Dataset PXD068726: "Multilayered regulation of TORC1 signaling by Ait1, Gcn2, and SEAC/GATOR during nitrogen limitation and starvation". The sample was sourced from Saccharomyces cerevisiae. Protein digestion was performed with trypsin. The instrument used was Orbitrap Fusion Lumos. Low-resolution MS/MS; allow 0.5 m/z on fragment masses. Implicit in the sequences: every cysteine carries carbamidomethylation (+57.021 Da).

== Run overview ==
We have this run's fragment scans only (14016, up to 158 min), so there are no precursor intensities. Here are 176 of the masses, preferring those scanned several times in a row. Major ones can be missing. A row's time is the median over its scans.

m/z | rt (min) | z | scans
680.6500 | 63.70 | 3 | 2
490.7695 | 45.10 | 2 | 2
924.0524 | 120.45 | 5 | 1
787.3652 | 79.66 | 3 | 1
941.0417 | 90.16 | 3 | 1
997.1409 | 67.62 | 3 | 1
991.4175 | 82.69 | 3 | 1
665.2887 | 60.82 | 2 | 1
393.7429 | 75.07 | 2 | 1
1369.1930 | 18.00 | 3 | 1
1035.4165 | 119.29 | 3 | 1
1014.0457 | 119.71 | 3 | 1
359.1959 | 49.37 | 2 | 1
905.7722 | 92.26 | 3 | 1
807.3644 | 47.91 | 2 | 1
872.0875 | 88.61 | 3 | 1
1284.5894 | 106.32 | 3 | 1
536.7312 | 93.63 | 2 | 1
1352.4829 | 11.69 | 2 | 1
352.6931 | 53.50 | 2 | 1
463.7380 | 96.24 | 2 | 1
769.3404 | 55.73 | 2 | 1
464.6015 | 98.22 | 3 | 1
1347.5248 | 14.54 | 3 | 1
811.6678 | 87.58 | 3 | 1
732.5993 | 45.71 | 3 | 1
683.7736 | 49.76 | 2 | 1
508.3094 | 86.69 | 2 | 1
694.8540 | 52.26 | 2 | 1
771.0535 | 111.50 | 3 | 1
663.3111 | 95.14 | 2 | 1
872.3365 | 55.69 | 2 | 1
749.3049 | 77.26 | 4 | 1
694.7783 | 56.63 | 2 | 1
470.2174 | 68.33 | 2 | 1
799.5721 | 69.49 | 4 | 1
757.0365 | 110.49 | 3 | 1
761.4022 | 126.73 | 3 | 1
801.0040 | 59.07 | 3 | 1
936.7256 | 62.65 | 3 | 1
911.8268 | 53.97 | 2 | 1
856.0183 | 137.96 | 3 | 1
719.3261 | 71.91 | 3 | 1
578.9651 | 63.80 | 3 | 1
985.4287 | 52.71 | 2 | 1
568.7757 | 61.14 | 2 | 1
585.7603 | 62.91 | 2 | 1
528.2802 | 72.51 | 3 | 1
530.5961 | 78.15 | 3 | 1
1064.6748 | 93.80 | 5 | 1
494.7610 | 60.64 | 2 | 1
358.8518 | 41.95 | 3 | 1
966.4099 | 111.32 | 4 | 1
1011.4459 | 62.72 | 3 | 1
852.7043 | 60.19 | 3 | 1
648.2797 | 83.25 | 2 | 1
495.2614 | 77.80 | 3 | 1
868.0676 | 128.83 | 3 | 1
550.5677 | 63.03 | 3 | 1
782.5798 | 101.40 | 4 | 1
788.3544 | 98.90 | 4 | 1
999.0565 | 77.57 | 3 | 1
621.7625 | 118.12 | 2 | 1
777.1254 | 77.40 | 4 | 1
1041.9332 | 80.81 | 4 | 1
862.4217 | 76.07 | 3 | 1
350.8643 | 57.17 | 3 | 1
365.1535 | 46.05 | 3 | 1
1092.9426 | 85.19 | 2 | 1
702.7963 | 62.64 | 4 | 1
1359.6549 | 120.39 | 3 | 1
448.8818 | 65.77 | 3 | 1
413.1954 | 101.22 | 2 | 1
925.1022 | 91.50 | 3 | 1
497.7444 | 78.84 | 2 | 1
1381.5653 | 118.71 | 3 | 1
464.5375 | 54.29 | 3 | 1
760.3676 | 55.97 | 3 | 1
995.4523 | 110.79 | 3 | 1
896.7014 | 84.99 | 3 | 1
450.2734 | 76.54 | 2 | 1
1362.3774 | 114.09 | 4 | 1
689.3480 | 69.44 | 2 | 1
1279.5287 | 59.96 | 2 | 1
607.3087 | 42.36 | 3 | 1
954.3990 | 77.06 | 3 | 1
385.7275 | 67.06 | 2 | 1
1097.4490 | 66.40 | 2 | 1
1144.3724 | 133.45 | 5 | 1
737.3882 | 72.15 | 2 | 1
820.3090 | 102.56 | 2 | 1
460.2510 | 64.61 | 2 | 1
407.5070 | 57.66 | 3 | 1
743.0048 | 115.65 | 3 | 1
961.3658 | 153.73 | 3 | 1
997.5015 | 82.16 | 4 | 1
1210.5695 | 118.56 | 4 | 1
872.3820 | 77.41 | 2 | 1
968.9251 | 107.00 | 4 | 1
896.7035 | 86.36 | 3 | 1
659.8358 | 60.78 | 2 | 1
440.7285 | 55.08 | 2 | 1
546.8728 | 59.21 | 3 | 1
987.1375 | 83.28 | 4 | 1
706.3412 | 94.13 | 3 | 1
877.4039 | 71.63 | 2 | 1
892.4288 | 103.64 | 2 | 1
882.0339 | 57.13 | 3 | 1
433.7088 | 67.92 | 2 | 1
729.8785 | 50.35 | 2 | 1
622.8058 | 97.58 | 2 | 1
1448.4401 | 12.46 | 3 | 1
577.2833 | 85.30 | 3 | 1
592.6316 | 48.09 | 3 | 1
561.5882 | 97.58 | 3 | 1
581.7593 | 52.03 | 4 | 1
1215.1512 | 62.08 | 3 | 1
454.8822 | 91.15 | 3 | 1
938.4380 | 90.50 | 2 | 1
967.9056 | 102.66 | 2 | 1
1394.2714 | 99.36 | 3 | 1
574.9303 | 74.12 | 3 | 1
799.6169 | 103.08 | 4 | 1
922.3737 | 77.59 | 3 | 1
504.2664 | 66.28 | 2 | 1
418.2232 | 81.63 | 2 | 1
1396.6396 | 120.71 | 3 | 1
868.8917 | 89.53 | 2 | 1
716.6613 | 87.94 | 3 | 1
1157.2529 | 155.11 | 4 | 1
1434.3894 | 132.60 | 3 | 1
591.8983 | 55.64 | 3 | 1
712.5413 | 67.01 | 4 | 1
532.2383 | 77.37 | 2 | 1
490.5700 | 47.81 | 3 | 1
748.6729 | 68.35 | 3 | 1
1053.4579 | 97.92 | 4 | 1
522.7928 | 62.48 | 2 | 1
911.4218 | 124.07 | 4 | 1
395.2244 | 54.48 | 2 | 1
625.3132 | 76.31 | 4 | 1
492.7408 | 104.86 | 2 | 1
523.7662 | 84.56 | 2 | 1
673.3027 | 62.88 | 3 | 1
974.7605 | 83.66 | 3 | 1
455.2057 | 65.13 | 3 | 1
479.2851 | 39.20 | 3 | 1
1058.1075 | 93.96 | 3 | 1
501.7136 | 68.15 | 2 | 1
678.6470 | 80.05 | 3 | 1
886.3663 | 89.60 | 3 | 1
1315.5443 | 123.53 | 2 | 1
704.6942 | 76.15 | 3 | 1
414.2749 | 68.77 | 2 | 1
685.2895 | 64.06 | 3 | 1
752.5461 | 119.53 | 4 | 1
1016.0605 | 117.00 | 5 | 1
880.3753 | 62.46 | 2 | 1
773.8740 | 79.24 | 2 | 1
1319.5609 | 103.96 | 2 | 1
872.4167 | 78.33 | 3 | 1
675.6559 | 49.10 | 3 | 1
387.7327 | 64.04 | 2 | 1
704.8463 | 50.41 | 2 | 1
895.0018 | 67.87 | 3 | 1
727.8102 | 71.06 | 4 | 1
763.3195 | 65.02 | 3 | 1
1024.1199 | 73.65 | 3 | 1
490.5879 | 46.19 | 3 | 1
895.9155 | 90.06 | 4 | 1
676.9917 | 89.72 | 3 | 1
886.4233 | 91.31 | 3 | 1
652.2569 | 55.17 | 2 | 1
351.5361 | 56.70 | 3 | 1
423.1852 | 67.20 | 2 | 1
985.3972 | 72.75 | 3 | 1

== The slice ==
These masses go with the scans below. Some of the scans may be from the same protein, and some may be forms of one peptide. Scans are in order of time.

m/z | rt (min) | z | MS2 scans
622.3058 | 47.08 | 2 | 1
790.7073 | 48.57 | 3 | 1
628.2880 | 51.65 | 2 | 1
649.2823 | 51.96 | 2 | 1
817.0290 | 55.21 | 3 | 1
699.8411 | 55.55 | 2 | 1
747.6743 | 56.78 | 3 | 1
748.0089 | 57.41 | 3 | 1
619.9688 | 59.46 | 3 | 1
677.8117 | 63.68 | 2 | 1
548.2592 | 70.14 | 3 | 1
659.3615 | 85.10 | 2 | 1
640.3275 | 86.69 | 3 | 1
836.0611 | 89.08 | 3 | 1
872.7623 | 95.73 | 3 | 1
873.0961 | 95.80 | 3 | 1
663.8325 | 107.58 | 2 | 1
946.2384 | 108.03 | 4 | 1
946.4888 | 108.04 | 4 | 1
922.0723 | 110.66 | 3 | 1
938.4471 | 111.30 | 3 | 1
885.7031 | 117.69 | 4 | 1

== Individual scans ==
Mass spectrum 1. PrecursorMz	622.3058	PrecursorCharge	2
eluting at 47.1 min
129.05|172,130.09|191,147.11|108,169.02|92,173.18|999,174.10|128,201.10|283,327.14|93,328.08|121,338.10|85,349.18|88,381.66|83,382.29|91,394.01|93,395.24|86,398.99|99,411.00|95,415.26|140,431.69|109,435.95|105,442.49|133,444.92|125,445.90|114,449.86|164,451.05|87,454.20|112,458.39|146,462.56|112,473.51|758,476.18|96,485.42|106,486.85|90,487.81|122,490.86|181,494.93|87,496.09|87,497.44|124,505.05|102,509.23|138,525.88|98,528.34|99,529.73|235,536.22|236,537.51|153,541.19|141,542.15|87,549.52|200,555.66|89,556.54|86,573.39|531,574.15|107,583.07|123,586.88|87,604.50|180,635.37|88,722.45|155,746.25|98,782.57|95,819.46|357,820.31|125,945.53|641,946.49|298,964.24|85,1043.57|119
Sequence: SLGS[+79.9663]PSVSSSKK - 0.98
Peak annotations: a2 (173.18); y10-H3PO4^2+ (473.51); y10-H3PO4 (945.53); parent-H3PO4^2+ (573.39); y8 (819.46); y10-H3PO4 isotope (946.49); b2 (201.10); y5 (536.22); y1-NH3 (130.09); y1-H2O (129.05); y7 (722.45); y8 isotope (820.31); y10 (1043.57); y1 (147.11); b4-H3PO4 (327.14); y6 (635.37)

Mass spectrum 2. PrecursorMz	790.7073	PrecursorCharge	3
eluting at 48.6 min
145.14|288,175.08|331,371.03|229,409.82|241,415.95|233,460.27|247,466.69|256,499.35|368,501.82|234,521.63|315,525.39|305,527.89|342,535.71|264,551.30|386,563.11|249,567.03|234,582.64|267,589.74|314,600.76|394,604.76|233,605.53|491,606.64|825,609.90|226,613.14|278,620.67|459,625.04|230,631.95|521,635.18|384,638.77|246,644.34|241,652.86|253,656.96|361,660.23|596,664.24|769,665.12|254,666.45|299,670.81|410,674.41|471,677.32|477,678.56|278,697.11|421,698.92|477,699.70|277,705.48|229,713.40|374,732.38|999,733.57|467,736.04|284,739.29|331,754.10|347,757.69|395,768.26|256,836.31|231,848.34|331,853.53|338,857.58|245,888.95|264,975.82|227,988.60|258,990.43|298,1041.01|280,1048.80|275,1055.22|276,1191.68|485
Sequence: KRPTS[+79.9663]PSISGSGSGGNSPSSSAGAR via the M+1 peak - 0.45; KRPTSPSISGSGSGGNS[+79.9663]PSSSAGAR via the M+1 peak - 0.10; KRPTSPS[+79.9663]ISGSGSGGNSPSSSAGAR via the M+1 peak - 0.05; KRPT[+79.9663]SPSISGSGSGGNSPSSSAGAR via the M+1 peak - 0.05
Too few site-determining ions to place the modification firmly.
Peak annotations, assuming the first: y8 (732.38); y14 (1191.68); y8 isotope (733.57); parent-H3PO4^3+ (757.69); y7 (635.18); y1 (175.08); b11^2+ (589.74); y11 (990.43); b13-H3PO4^2+ (613.14); y18^2+ (768.26); b13-H2O^2+ (652.86)

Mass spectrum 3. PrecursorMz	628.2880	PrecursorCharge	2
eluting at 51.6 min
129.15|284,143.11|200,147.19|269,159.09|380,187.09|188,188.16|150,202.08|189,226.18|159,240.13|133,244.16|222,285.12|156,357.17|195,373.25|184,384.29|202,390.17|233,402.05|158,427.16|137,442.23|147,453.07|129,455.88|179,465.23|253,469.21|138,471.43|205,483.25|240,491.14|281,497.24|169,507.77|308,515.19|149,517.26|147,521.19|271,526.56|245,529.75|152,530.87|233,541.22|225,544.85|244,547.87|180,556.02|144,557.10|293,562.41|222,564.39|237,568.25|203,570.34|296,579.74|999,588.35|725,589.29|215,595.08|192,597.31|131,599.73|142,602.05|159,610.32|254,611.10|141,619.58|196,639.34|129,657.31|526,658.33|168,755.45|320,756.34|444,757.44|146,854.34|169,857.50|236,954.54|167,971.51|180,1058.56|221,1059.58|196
Sequence: VSNTVS[+79.9663]PTQDK - 0.98
Peak annotations: parent-H3PO4^2+ (579.74); y5 (588.35); y6-H3PO4 (657.31); y7-H3PO4 (756.34); a2 (159.09); y6 (755.45); b6-H3PO4 or y5-H2O (570.34); y1-H2O (129.15); y4 (491.14); y1 (147.19); b5-H2O (483.25); y8-H3PO4 (857.50); y3 (390.17); y2-H2O (244.16); y10-H3PO4 (1058.56); y5 isotope (589.29); b4-H2O (384.29); parent-H2O^2+ (619.58); b2 (187.09); y3-NH3 (373.25); y9-H3PO4 (971.51); y7 (854.34); y6-H3PO4 isotope (658.33); b4 (402.05); y7-H3PO4 isotope (757.44)

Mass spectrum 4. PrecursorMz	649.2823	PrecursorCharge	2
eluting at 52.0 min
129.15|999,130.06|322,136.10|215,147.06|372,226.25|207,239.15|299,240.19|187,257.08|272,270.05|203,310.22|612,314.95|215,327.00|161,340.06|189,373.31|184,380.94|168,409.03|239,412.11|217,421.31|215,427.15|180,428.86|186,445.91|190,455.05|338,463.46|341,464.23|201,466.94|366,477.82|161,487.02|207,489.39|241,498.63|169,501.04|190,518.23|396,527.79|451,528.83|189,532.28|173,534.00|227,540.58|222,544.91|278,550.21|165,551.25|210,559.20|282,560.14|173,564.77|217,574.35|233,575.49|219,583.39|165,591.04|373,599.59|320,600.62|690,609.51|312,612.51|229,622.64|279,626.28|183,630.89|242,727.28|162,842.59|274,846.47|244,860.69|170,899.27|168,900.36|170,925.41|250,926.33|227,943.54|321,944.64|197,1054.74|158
Sequence: KQT[+79.9663]SFSNDYK - 0.70; KQTS[+79.9663]FSNDYK - 0.25
Too few site-determining ions to place the modification firmly.
Peak annotations, assuming the first: y1-H2O (129.15); parent-H3PO4^2+ (600.62); y2 (310.22); y1 (147.06); y8-H3PO4 (943.54); b2-H2O (239.15); b2 (257.08); b5-H3PO4 (574.35); Y immonium (136.10); y8-H3PO4 isotope (944.64); b3-H3PO4 (340.06); y5 (626.28); b4-H3PO4 (427.15)

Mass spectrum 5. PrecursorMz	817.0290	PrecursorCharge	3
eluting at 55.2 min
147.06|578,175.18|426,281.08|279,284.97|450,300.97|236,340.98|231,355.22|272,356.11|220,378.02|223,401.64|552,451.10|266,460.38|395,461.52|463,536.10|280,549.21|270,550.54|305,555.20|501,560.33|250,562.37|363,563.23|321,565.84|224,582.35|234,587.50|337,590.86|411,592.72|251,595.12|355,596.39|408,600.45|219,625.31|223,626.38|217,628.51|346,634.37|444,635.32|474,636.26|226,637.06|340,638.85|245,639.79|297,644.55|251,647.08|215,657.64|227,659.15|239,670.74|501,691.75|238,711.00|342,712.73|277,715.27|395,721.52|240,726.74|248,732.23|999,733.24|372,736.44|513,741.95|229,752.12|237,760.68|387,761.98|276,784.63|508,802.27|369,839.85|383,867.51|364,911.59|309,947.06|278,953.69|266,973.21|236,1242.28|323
Sequence: KRPTS[+79.9663]PSISGSGSGGNS[+79.9663]PSSSAGAR - 0.20; KRPTSPSISGS[+79.9663]GSGGNS[+79.9663]PSSSAGAR - 0.15; KRPTSPSIS[+79.9663]GSGSGGNS[+79.9663]PSSSAGAR - 0.15; KRPTSPSISGSGS[+79.9663]GGNS[+79.9663]PSSSAGAR - 0.10
Too few site-determining ions to place the modification firmly.
Peak annotations, assuming the first: y8 (732.23); b7-H3PO4 (736.44); parent-H3PO4^3+ (784.63); y7 (635.32); y5 (461.52); y1 (175.18); y8 isotope (733.24); y14-H3PO4^2+ (587.50); b16-H3PO4^2+ or b24-H3PO4^3+ (726.74); y17^2+ (752.12)

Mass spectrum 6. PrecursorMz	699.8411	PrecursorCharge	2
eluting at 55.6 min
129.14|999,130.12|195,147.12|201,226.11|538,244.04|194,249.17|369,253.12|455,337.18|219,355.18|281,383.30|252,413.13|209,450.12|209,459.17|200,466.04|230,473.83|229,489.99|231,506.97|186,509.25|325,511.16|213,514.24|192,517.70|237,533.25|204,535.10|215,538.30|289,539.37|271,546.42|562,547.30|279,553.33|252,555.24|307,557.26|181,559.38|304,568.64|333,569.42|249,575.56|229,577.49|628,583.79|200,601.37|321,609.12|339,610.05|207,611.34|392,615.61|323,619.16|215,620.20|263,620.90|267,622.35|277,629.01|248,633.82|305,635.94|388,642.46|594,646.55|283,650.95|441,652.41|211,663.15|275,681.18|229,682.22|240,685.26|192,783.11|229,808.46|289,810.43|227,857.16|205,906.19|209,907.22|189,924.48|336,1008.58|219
Sequence: LRIT[+79.9663]SQENKTE - 0.55; LRITS[+79.9663]QENKTE - 0.35
Too few site-determining ions to place the modification firmly.
Peak annotations, assuming the first: b10-H3PO4^2+ (577.49); b4-H2O (546.42); b2-NH3 (253.12); parent-H3PO4^2+ (650.95); y2 (249.17); b8-H3PO4 (924.48); a3 (355.18); y5 (620.20); b5-H3PO4 (553.33); b3 (383.30); b7-H3PO4 (810.43)

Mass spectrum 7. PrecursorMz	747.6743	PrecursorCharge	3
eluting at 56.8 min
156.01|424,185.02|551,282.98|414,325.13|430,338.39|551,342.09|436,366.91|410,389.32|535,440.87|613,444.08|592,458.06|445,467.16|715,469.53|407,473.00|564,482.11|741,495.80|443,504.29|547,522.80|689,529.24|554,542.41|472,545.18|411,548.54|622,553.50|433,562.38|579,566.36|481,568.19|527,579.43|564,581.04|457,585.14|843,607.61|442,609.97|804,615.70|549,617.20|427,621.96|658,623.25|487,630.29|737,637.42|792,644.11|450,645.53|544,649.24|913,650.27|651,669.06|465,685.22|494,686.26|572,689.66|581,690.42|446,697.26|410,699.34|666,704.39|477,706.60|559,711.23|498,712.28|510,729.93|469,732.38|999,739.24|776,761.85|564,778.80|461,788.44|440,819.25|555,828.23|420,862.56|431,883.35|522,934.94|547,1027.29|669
Sequence: RPTS[+79.9663]PSISGSGSGGNSPSSSAGAR - 0.25; RPTSPSISGSGSGGNS[+79.9663]PSSSAGAR - 0.20; RPTSPSIS[+79.9663]GSGSGGNSPSSSAGAR - 0.10; RPTSPSISGS[+79.9663]GSGGNSPSSSAGAR - 0.10
Too few site-determining ions to place the modification firmly.
Peak annotations, assuming the first: y8 (732.38); y9 or b7 (819.25); y17^2+ or b15^2+ (712.28)

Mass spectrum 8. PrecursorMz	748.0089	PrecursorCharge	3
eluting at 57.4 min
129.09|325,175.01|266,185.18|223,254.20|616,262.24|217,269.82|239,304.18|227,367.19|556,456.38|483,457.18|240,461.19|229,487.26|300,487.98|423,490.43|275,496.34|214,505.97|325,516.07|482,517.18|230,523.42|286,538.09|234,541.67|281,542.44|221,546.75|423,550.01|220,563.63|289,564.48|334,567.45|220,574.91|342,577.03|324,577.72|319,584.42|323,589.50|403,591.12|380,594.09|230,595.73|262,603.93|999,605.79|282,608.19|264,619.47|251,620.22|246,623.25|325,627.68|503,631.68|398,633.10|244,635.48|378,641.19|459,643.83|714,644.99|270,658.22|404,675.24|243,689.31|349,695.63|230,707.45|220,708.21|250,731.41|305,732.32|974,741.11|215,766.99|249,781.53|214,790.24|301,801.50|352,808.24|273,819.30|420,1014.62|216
Sequence: RPTS[+79.9663]PSISGSGSGGNSPSSSAGAR via the M+1 peak - 0.55; RPTSPS[+79.9663]ISGSGSGGNSPSSSAGAR via the M+1 peak - 0.20; RPT[+79.9663]SPSISGSGSGGNSPSSSAGAR via the M+1 peak - 0.10
Too few site-determining ions to place the modification firmly.
Peak annotations, assuming the first: y8 (732.32); b2 (254.20); y9 or b7 (819.30); y7 (635.48); a1 (129.09); b14-H3PO4^2+ (605.79); y1 (175.01); b6-H3PO4 (608.19); y5 (461.19)

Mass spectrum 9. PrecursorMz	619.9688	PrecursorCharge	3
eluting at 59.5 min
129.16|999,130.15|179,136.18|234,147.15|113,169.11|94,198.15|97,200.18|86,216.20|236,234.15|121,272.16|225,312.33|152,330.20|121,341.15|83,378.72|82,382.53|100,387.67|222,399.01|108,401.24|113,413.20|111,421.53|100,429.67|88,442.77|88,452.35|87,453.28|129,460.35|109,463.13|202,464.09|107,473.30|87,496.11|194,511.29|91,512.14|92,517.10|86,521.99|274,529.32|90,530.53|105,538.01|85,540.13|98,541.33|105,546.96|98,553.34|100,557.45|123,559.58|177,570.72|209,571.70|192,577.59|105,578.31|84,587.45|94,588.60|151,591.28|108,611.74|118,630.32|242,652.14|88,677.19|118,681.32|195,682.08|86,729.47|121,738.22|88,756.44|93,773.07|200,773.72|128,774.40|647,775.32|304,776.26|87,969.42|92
Sequence: SKS[+79.9663]NPFGSAKPVDTQSK - 0.75; S[+79.9663]KSNPFGSAKPVDTQSK - 0.20
Too few site-determining ions to place the modification firmly.
Peak annotations, assuming the first: y1-H2O (129.16); y7 (774.40); y7 isotope (775.32); b2 or y2-H2O (216.20); y4 (463.13); y15-H3PO4^2+ (773.07); y13^2+ (681.32); y11^2+ (559.58); y2 (234.15); y6 (677.19); y1 (147.15); b11^2+ or y16^3+ (591.28); b2-H2O (198.15); parent-H3PO4^3+ (587.45); y7-H2O (756.44); b9-H3PO4^2+ (429.67); b4-H3PO4^2+ (200.18); y5 (578.31)

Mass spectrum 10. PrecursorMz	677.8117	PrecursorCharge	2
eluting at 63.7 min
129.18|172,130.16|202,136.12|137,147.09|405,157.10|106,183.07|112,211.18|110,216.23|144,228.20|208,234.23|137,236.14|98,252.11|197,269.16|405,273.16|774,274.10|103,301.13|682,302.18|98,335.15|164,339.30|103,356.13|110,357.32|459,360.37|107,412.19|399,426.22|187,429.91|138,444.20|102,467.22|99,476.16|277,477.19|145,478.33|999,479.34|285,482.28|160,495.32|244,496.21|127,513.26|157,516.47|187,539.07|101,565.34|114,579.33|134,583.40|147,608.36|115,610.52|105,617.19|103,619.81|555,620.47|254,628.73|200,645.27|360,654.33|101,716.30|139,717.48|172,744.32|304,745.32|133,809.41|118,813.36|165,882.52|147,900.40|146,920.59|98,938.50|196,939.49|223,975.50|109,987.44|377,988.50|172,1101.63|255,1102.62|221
Sequence: HYETNVSS[+79.9663]PLK - 0.50; HYETNVS[+79.9663]SPLK - 0.50
Too few site-determining ions to place the modification firmly.
Peak annotations, assuming the first: a2 (273.16); b2 (301.13); y3 (357.32); y1 (147.09); b3-H2O (412.19); b5 (645.27); b6 (744.32); y4-H3PO4 (426.22); y1-H2O (129.18); b7-H2O (813.36); b4-H2O or y5-H3PO4 (513.26); b8-H3PO4 (900.40); a6 (716.30); Y immonium (136.12); b6 isotope (745.32); y3-H2O (339.30)

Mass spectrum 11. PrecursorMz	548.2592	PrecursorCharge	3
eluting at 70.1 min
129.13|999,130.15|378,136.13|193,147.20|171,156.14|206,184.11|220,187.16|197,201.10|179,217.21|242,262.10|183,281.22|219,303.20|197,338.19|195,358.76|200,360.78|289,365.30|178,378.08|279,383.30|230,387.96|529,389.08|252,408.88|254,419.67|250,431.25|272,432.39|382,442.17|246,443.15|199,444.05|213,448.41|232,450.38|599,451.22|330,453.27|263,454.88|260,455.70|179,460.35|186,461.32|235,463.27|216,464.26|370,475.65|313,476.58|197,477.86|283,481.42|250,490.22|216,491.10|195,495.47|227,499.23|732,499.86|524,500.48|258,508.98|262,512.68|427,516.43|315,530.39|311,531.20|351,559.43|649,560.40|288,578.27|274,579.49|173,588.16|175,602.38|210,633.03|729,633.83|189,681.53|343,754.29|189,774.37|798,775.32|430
Sequence: S[+79.9663]NPFGSAKPVDTQSK - 0.99
Peak annotations: y1-H2O (129.13); y7 (774.37); y12^2+ (633.03); y11^2+ (559.43); y7^2+ (387.96); y7 isotope (775.32); y10^2+ (531.20); y13^2+ (681.53); y5 (578.27); b2-H3PO4 (184.11); b3-H3PO4 (281.22); y4 (463.27); y1 (147.20)

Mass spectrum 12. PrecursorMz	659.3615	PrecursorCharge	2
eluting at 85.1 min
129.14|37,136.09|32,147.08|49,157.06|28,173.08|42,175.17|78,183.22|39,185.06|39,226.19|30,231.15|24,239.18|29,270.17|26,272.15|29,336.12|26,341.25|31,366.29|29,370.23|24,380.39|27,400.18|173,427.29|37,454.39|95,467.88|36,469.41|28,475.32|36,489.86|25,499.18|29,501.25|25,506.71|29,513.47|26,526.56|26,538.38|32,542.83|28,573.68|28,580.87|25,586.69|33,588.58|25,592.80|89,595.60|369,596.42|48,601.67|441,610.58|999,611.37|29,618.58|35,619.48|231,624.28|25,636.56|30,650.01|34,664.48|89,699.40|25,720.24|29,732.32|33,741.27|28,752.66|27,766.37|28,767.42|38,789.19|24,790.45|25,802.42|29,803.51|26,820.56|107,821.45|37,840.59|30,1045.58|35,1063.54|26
Sequence: RLAIPISS[+79.9663]PQR - 0.85; RLAIPIS[+79.9663]SPQR - 0.10
Too few site-determining ions to place the modification firmly.
Peak annotations, assuming the first: parent-H3PO4^2+ (610.58); y3 (400.18); b8-H3PO4 (820.56); b4 (454.39); b6 (664.48); y1 (175.17); y6 (767.42); a1 (129.14); b8-H3PO4 isotope (821.45); b10-H3PO4 (1045.58); b3 (341.25); y4-H3PO4 (469.41); y7-H3PO4 (766.37); b2 (270.17)

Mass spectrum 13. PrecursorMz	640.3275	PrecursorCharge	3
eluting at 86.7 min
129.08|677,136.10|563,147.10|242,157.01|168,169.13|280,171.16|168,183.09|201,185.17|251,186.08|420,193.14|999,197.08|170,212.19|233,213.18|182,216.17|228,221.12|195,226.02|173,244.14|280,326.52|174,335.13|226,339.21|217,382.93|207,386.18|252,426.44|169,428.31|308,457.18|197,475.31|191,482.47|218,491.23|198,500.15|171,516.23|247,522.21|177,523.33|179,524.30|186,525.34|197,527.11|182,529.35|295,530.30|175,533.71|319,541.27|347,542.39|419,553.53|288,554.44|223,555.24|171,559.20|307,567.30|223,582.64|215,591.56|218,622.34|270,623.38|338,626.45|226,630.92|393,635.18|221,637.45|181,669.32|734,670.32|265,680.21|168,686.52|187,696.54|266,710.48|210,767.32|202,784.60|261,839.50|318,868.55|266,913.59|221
Sequence: ANLDKPITEGIAS[+79.9663]PTSPK - 0.80; ANLDKPITEGIASPTS[+79.9663]PK - 0.15
Too few site-determining ions to place the modification firmly.
Peak annotations, assuming the first: y7-H3PO4 (669.32); y1-H2O (129.08); b2 (186.08); b5 (542.39); y15^3+ (541.27); y10^2+ (533.71); y5 (529.35); y2 (244.14); b2-NH3 (169.13); b6-NH3 (622.34); y7-H3PO4 isotope (670.32); y1 (147.10); y7 (767.32); b5-H2O (524.30)

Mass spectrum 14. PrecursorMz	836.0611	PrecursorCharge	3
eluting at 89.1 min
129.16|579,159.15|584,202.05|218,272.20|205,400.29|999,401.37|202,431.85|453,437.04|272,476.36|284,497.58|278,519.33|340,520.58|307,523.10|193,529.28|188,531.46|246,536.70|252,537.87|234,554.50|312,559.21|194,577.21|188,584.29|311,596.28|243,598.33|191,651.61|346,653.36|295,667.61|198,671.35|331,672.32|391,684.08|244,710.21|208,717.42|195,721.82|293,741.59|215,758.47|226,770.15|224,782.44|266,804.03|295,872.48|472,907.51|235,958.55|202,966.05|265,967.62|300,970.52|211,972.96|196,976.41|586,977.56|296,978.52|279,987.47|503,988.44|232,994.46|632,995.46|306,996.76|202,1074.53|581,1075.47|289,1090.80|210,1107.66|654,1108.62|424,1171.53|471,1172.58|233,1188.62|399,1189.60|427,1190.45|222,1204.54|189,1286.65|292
Sequence: KLSFTGGTDSILNSDNSSDS[+79.9663]PRK - 0.95
Peak annotations: y3 (400.29); b11 (1107.66); b10 (994.46); b10-H2O (976.41); y10-H3PO4 (1074.53); y1-H2O (129.16); y9-H3PO4 (987.47); y8-H3PO4 (872.48); b22-H2O^2+ (1171.53); y22^2+ (1189.60); b11 isotope (1108.62); y12-H3PO4^2+ (651.61); y6-H3PO4 (671.35); b11^2+ (554.50); y5-H3PO4 (584.29); b10 isotope (995.46); b10-H2O isotope (977.56); y11 (1286.65); y10-H3PO4 isotope (1075.47); b4 (476.36); b9 (907.51); y9-H3PO4 isotope (988.44); y7-H3PO4 (758.47); y8 or b19^2+ (970.52); y3 isotope (401.37); b5-H2O (559.21); b5 (577.21)

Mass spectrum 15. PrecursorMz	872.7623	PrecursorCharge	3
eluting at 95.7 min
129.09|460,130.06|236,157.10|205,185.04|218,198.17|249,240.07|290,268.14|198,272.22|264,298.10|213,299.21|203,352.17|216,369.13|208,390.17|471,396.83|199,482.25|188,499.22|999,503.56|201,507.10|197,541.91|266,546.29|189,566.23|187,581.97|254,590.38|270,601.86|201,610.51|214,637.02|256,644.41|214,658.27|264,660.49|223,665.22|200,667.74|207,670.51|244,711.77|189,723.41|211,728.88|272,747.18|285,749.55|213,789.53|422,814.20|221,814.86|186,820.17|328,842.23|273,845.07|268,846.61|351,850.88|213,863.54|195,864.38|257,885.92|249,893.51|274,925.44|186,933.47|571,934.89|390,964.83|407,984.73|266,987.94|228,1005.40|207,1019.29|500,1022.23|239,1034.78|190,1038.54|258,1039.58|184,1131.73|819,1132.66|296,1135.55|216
Sequence: M[+15.9949]QNIAPSRSSEST[+79.9663]PTSGPPLLPPR - 0.25; M[+15.9949]QNIAPSRS[+79.9663]SESTPTSGPPLLPPR - 0.20; M[+15.9949]QNIAPSRSS[+79.9663]ESTPTSGPPLLPPR - 0.20; M[+15.9949]QNIAPS[+79.9663]RSSESTPTSGPPLLPPR - 0.20
Too few site-determining ions to place the modification firmly.
Peak annotations, assuming the first: y11 (1131.73); y9 (933.47); b20-H3PO4^2+ (1019.29); b3 (390.17); y7 (789.53); y8 (846.61); y11 isotope (1132.66); y2 (272.22); b16^2+ (885.92); y19^2+ (1022.23); y3 (369.13); y1-H2O (157.10); y10 (1034.78); a5 (546.29); y4 (482.25)

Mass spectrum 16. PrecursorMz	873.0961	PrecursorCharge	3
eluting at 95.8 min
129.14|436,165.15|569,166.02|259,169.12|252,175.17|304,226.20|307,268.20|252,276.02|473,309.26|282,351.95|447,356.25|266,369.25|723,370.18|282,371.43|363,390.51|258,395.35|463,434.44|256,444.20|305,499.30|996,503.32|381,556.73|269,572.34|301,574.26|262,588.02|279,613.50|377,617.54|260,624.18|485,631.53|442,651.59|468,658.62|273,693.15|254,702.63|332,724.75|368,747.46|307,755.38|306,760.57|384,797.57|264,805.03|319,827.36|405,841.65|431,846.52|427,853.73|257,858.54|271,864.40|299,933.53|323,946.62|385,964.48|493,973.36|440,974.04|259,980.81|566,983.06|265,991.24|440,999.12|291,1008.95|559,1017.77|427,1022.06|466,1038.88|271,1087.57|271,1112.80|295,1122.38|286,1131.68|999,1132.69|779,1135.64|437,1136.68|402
Sequence: M[+15.9949]QNIAPSRSSEST[+79.9663]PTSGPPLLPPR via the M+1 peak - 0.40; M[+15.9949]QNIAPSRSSES[+79.9663]TPTSGPPLLPPR via the M+1 peak - 0.20; M[+15.9949]QNIAPSRS[+79.9663]SESTPTSGPPLLPPR via the M+1 peak - 0.15; M[+15.9949]QNIAPSRSS[+79.9663]ESTPTSGPPLLPPR via the M+1 peak - 0.15
Too few site-determining ions to place the modification firmly.
Peak annotations, assuming the first: y11 (1131.68); y11 isotope (1132.69); y3 (369.25); b2 (276.02); y19^2+ (1022.06); y18^2+ or y19-H3PO4^2+ (973.36); y8 (846.52); b4 (503.32); y9 (933.53); y1 (175.17); y22-H3PO4^2+ (1122.38); b5 (574.26)

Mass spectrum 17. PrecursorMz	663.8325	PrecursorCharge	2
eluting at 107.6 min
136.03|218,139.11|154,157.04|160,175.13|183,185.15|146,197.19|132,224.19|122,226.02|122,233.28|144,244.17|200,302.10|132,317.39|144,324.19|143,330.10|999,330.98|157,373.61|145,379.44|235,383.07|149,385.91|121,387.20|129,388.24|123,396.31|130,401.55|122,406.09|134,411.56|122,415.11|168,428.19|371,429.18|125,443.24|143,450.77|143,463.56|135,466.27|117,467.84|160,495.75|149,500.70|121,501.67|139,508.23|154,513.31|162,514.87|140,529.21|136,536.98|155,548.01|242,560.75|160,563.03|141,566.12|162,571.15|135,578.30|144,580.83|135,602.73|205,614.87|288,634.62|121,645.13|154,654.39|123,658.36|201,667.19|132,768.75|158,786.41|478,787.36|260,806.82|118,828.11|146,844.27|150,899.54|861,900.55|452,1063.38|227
Sequence: S[+79.9663]PYLQEQLIR - 0.90; SPY[+79.9663]LQEQLIR - 0.10
Too few site-determining ions to place the modification firmly.
Peak annotations, assuming the first: b3-H3PO4 (330.10); y7 (899.54); y6 (786.41); y7 isotope (900.55); b3 (428.19); parent-H3PO4^2+ (614.87); y6 isotope (787.36); Y immonium (136.03); y5 (658.36); y1 (175.13); a4 (513.31); b4-H3PO4 (443.24); y4 (529.21); b3 isotope (429.18)

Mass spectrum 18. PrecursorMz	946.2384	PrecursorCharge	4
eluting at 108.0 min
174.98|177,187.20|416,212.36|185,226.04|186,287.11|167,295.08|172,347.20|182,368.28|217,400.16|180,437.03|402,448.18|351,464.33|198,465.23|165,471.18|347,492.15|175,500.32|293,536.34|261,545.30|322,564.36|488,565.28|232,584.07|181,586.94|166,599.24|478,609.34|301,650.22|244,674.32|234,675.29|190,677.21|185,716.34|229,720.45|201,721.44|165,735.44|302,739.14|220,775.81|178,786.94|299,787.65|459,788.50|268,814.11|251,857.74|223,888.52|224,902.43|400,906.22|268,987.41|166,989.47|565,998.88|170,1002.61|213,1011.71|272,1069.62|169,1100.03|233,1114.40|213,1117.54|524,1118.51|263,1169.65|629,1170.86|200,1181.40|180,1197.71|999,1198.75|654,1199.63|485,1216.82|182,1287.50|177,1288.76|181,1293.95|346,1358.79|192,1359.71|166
Sequence: SRLNQPSQSAQPPGVNVPNPQGGIAAVQSDLEQNQR - 0.99
Peak annotations: b11 (1197.71); b11 isotope (1198.75); y8 (989.47); y9 (1117.54); b5 (599.24); y6 (787.65); y7 (902.43); b4 (471.18); y4 (545.30); y19^2+ (1011.71); y6 isotope (788.50); y17^2+ (906.22); y9 isotope (1118.51); y5 (674.32); y19-H2O^2+ (1002.61); y12 (1358.79); b2-H2O (226.04); y10 (1216.82); y3-NH3 (400.16); y1 (174.98); y11 (1287.50); b10 (1069.62); y12 isotope (1359.71)

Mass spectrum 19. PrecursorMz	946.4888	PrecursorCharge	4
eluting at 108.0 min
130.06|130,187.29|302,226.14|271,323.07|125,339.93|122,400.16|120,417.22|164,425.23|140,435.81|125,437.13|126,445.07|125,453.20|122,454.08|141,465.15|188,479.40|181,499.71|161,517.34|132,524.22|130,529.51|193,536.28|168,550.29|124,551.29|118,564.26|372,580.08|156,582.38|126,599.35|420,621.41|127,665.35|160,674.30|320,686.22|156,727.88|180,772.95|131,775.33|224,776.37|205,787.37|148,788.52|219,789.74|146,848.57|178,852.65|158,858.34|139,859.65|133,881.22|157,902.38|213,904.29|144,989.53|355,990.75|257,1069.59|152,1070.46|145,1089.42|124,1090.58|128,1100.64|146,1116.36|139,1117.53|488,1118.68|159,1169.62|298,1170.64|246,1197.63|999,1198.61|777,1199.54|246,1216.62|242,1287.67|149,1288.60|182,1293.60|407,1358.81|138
Sequence: SRLNQPSQSAQPPGVNVPNPQGGIAAVQSDLEQNQR via the M+1 peak - 0.85
Peak annotations: b11 (1197.63); b11 isotope (1198.61); y9 (1117.53); b5 (599.35); y25^2+ (1293.60); y8 (989.53); y5 (674.30); a11 (1169.62); b2-H2O (226.14); y10 (1216.62); y7 (902.38); y3 (417.22); b9^2+ (499.71); y9 isotope (1118.68); b17^2+ (881.22); b10 (1069.59); y11 (1287.67); y6 (787.37); y12 (1358.81); b4-H2O (453.20); y3-NH3 (400.16)

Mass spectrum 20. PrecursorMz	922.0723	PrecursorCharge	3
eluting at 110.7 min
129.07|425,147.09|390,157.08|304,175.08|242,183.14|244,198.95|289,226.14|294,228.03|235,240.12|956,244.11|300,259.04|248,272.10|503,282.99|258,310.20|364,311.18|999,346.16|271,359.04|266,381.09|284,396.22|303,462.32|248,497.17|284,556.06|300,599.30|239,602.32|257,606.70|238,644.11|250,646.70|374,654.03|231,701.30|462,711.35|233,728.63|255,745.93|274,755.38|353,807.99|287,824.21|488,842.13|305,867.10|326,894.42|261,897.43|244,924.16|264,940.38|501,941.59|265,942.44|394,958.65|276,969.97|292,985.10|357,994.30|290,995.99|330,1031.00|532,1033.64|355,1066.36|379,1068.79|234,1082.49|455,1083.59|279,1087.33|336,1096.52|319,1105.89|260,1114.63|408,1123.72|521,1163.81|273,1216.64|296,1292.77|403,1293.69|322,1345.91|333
Sequence: STTNQS[+79.9663]PVSDHAS[+79.9663]PISTDQDLIYK - 0.25; STTNQS[+79.9663]PVS[+79.9663]DHASPISTDQDLIYK - 0.15; ST[+79.9663]TNQSPVSDHAS[+79.9663]PISTDQDLIYK - 0.10; STTNQSPVS[+79.9663]DHAS[+79.9663]PISTDQDLIYK - 0.05
Too few site-determining ions to place the modification firmly.
Peak annotations, assuming the first: b3-H2O (272.10); y9 (1082.49); y1-H2O (129.07); y11 (1292.77); y1 (147.09); b20-H3PO4^2+ (1066.36); y2 (310.20); y17^2+ (985.10); y18^2+ (1033.64); y11 isotope (1293.69); b15^2+ (842.13); y9 isotope (1083.59); y7 (894.42); b20-H2O^2+ (1105.89)

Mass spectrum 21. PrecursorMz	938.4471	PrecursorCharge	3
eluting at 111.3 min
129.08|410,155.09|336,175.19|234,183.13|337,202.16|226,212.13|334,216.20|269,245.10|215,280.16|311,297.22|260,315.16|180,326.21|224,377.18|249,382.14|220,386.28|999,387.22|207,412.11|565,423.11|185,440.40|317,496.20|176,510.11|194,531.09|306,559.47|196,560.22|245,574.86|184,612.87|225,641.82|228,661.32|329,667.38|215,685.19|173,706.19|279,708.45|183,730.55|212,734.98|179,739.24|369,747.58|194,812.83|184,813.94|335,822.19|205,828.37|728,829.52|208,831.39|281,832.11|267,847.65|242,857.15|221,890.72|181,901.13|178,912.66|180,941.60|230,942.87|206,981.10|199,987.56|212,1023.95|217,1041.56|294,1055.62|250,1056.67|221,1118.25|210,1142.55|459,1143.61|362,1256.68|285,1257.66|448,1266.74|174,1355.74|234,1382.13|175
Sequence: S[+79.9663]INDFFSKPNNNVNSNINNTLPNR - 0.75; SINDFFS[+79.9663]KPNNNVNSNINNTLPNR - 0.20
Too few site-determining ions to place the modification firmly.
Peak annotations, assuming the first: y3 (386.28); y7 (828.37); y10 (1142.55); y10 isotope (1143.61); b2-H3PO4 (183.13); b18-H2O^2+ (1041.56); y11 (1256.68); b3-H3PO4 (297.22); y9 (1055.62); b3-H2O (377.18); y1 (175.19); y12 (1355.74); y8 (941.60); y17^3+ (641.82); b13-H3PO4^2+ (730.55); y7 isotope (829.52); y3 isotope (387.22)

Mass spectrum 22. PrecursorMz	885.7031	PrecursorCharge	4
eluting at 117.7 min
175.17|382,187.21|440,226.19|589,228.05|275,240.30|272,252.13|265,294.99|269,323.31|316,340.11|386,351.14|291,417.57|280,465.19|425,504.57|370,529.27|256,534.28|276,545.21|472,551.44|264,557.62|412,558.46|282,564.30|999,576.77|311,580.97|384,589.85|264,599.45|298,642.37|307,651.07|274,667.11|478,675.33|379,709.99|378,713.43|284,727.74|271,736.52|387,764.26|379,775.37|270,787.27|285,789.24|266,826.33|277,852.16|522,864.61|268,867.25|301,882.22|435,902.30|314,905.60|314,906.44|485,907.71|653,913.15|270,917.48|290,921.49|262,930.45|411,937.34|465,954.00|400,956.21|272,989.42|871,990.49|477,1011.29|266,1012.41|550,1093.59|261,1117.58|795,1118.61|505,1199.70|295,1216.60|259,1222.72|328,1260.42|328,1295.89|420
Sequence: LNQPSQSAQPPGVNVPNPQGGIAAVQSDLEQNQR via the M+1 peak - 0.65; LNQPSQSAQPPGVNVPNPQ[+0.9840]GGIAAVQSDLEQNQR - 0.10
The extra dalton could be deamidation or an isotope peak.
Peak annotations, assuming the first: y8 (989.42); y9 (1117.58); y9 isotope (1118.61); y17^2+ (906.44); y8 isotope (990.49); y4 (545.21); y13^2+ (736.52); y1 (175.17); y7 (902.30); y6 (787.27); b8 (826.33); b2 (228.05); y19^2+ (1011.29); y10 (1216.60)

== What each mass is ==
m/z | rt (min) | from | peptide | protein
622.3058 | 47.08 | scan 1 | SLGS[+79.9663]PSVSSSKK | PTK2
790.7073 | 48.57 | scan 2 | KRPTS[+79.9663]PSISGSGSGGNSPSSSAGAR via the M+1 peak (only a guess) | PTK2, if the peptide is right
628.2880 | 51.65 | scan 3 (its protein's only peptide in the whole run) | VSNTVS[+79.9663]PTQDK | SIR2 (rests on one peptide)
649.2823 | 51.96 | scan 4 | KQT[+79.9663]SFSNDYK (site uncertain) | SLI15
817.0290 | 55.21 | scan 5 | KRPTS[+79.9663]PSISGSGSGGNS[+79.9663]PSSSAGAR (only a guess) | PTK2, if the peptide is right
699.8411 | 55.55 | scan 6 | LRIT[+79.9663]SQENKTE (site uncertain) | BCK1
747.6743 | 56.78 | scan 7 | RPTS[+79.9663]PSISGSGSGGNSPSSSAGAR (only a guess) | PTK2, if the peptide is right
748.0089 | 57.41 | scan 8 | RPTS[+79.9663]PSISGSGSGGNSPSSSAGAR via the M+1 peak (site uncertain) | PTK2
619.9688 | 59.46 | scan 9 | SKS[+79.9663]NPFGSAKPVDTQSK (site uncertain) | PSP2
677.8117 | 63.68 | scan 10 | HYETNVSS[+79.9663]PLK (site uncertain) | BCK1
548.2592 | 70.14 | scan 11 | S[+79.9663]NPFGSAKPVDTQSK | PSP2
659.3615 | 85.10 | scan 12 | RLAIPISS[+79.9663]PQR (site uncertain) | ACF4
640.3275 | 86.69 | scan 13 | ANLDKPITEGIAS[+79.9663]PTSPK (site uncertain) | BCK1
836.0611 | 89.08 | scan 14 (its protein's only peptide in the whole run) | KLSFTGGTDSILNSDNSSDS[+79.9663]PRK | VHS3 (rests on one peptide)
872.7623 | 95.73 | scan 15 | M[+15.9949]QNIAPSRSSEST[+79.9663]PTSGPPLLPPR (only a guess) | ACF4, if the peptide is right
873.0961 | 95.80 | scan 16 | M[+15.9949]QNIAPSRSSEST[+79.9663]PTSGPPLLPPR via the M+1 peak (site uncertain) | ACF4
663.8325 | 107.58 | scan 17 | S[+79.9663]PYLQEQLIR (site uncertain) | SLI15
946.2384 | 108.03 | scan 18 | SRLNQPSQSAQPPGVNVPNPQGGIAAVQSDLEQNQR | CDC39
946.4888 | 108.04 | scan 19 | SRLNQPSQSAQPPGVNVPNPQGGIAAVQSDLEQNQR via the M+1 peak | CDC39
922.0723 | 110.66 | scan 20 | STTNQS[+79.9663]PVSDHAS[+79.9663]PISTDQDLIYK (only a guess) | ACF4, if the peptide is right
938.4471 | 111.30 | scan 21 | S[+79.9663]INDFFSKPNNNVNSNINNTLPNR (site uncertain) | ACF4
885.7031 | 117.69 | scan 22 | LNQPSQSAQPPGVNVPNPQGGIAAVQSDLEQNQR via the M+1 peak (uncertain) | CDC39, if the peptide is right

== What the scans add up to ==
- Scans 1 and 8: 2 peptides of Serine/threonine-protein kinase PTK2/STK2 (PTK2, P47116). These scans cover residues 54-77 and 781-792 of its 818 residues. Scans 2, 5 and 7 may belong here too.
- Scans 4 and 17: 2 peptides of Inner centromere protein SLI15 (SLI15, P38283). These scans cover residues 562-571 and 649-658 of its 698 residues.
- Scans 6, 10 and 13: 3 peptides of Serine/threonine-protein kinase BCK1/SLK1/SSP31 (BCK1, Q01389). These scans cover residues 404-414, 1046-1063 and 1468-1478 of its 1478 residues.
- Scans 9 and 11: 2 peptides of Protein PSP2 (PSP2, P50109). These scans cover residues 236-252 of its 593 residues.
- Scans 12, 16 and 21: 3 peptides of Assembly-complementing factor 4 (ACF4, P47129). These scans cover residues 55-65, 165-188 and 200-223 of its 309 residues. Scans 15 and 20 may belong here too.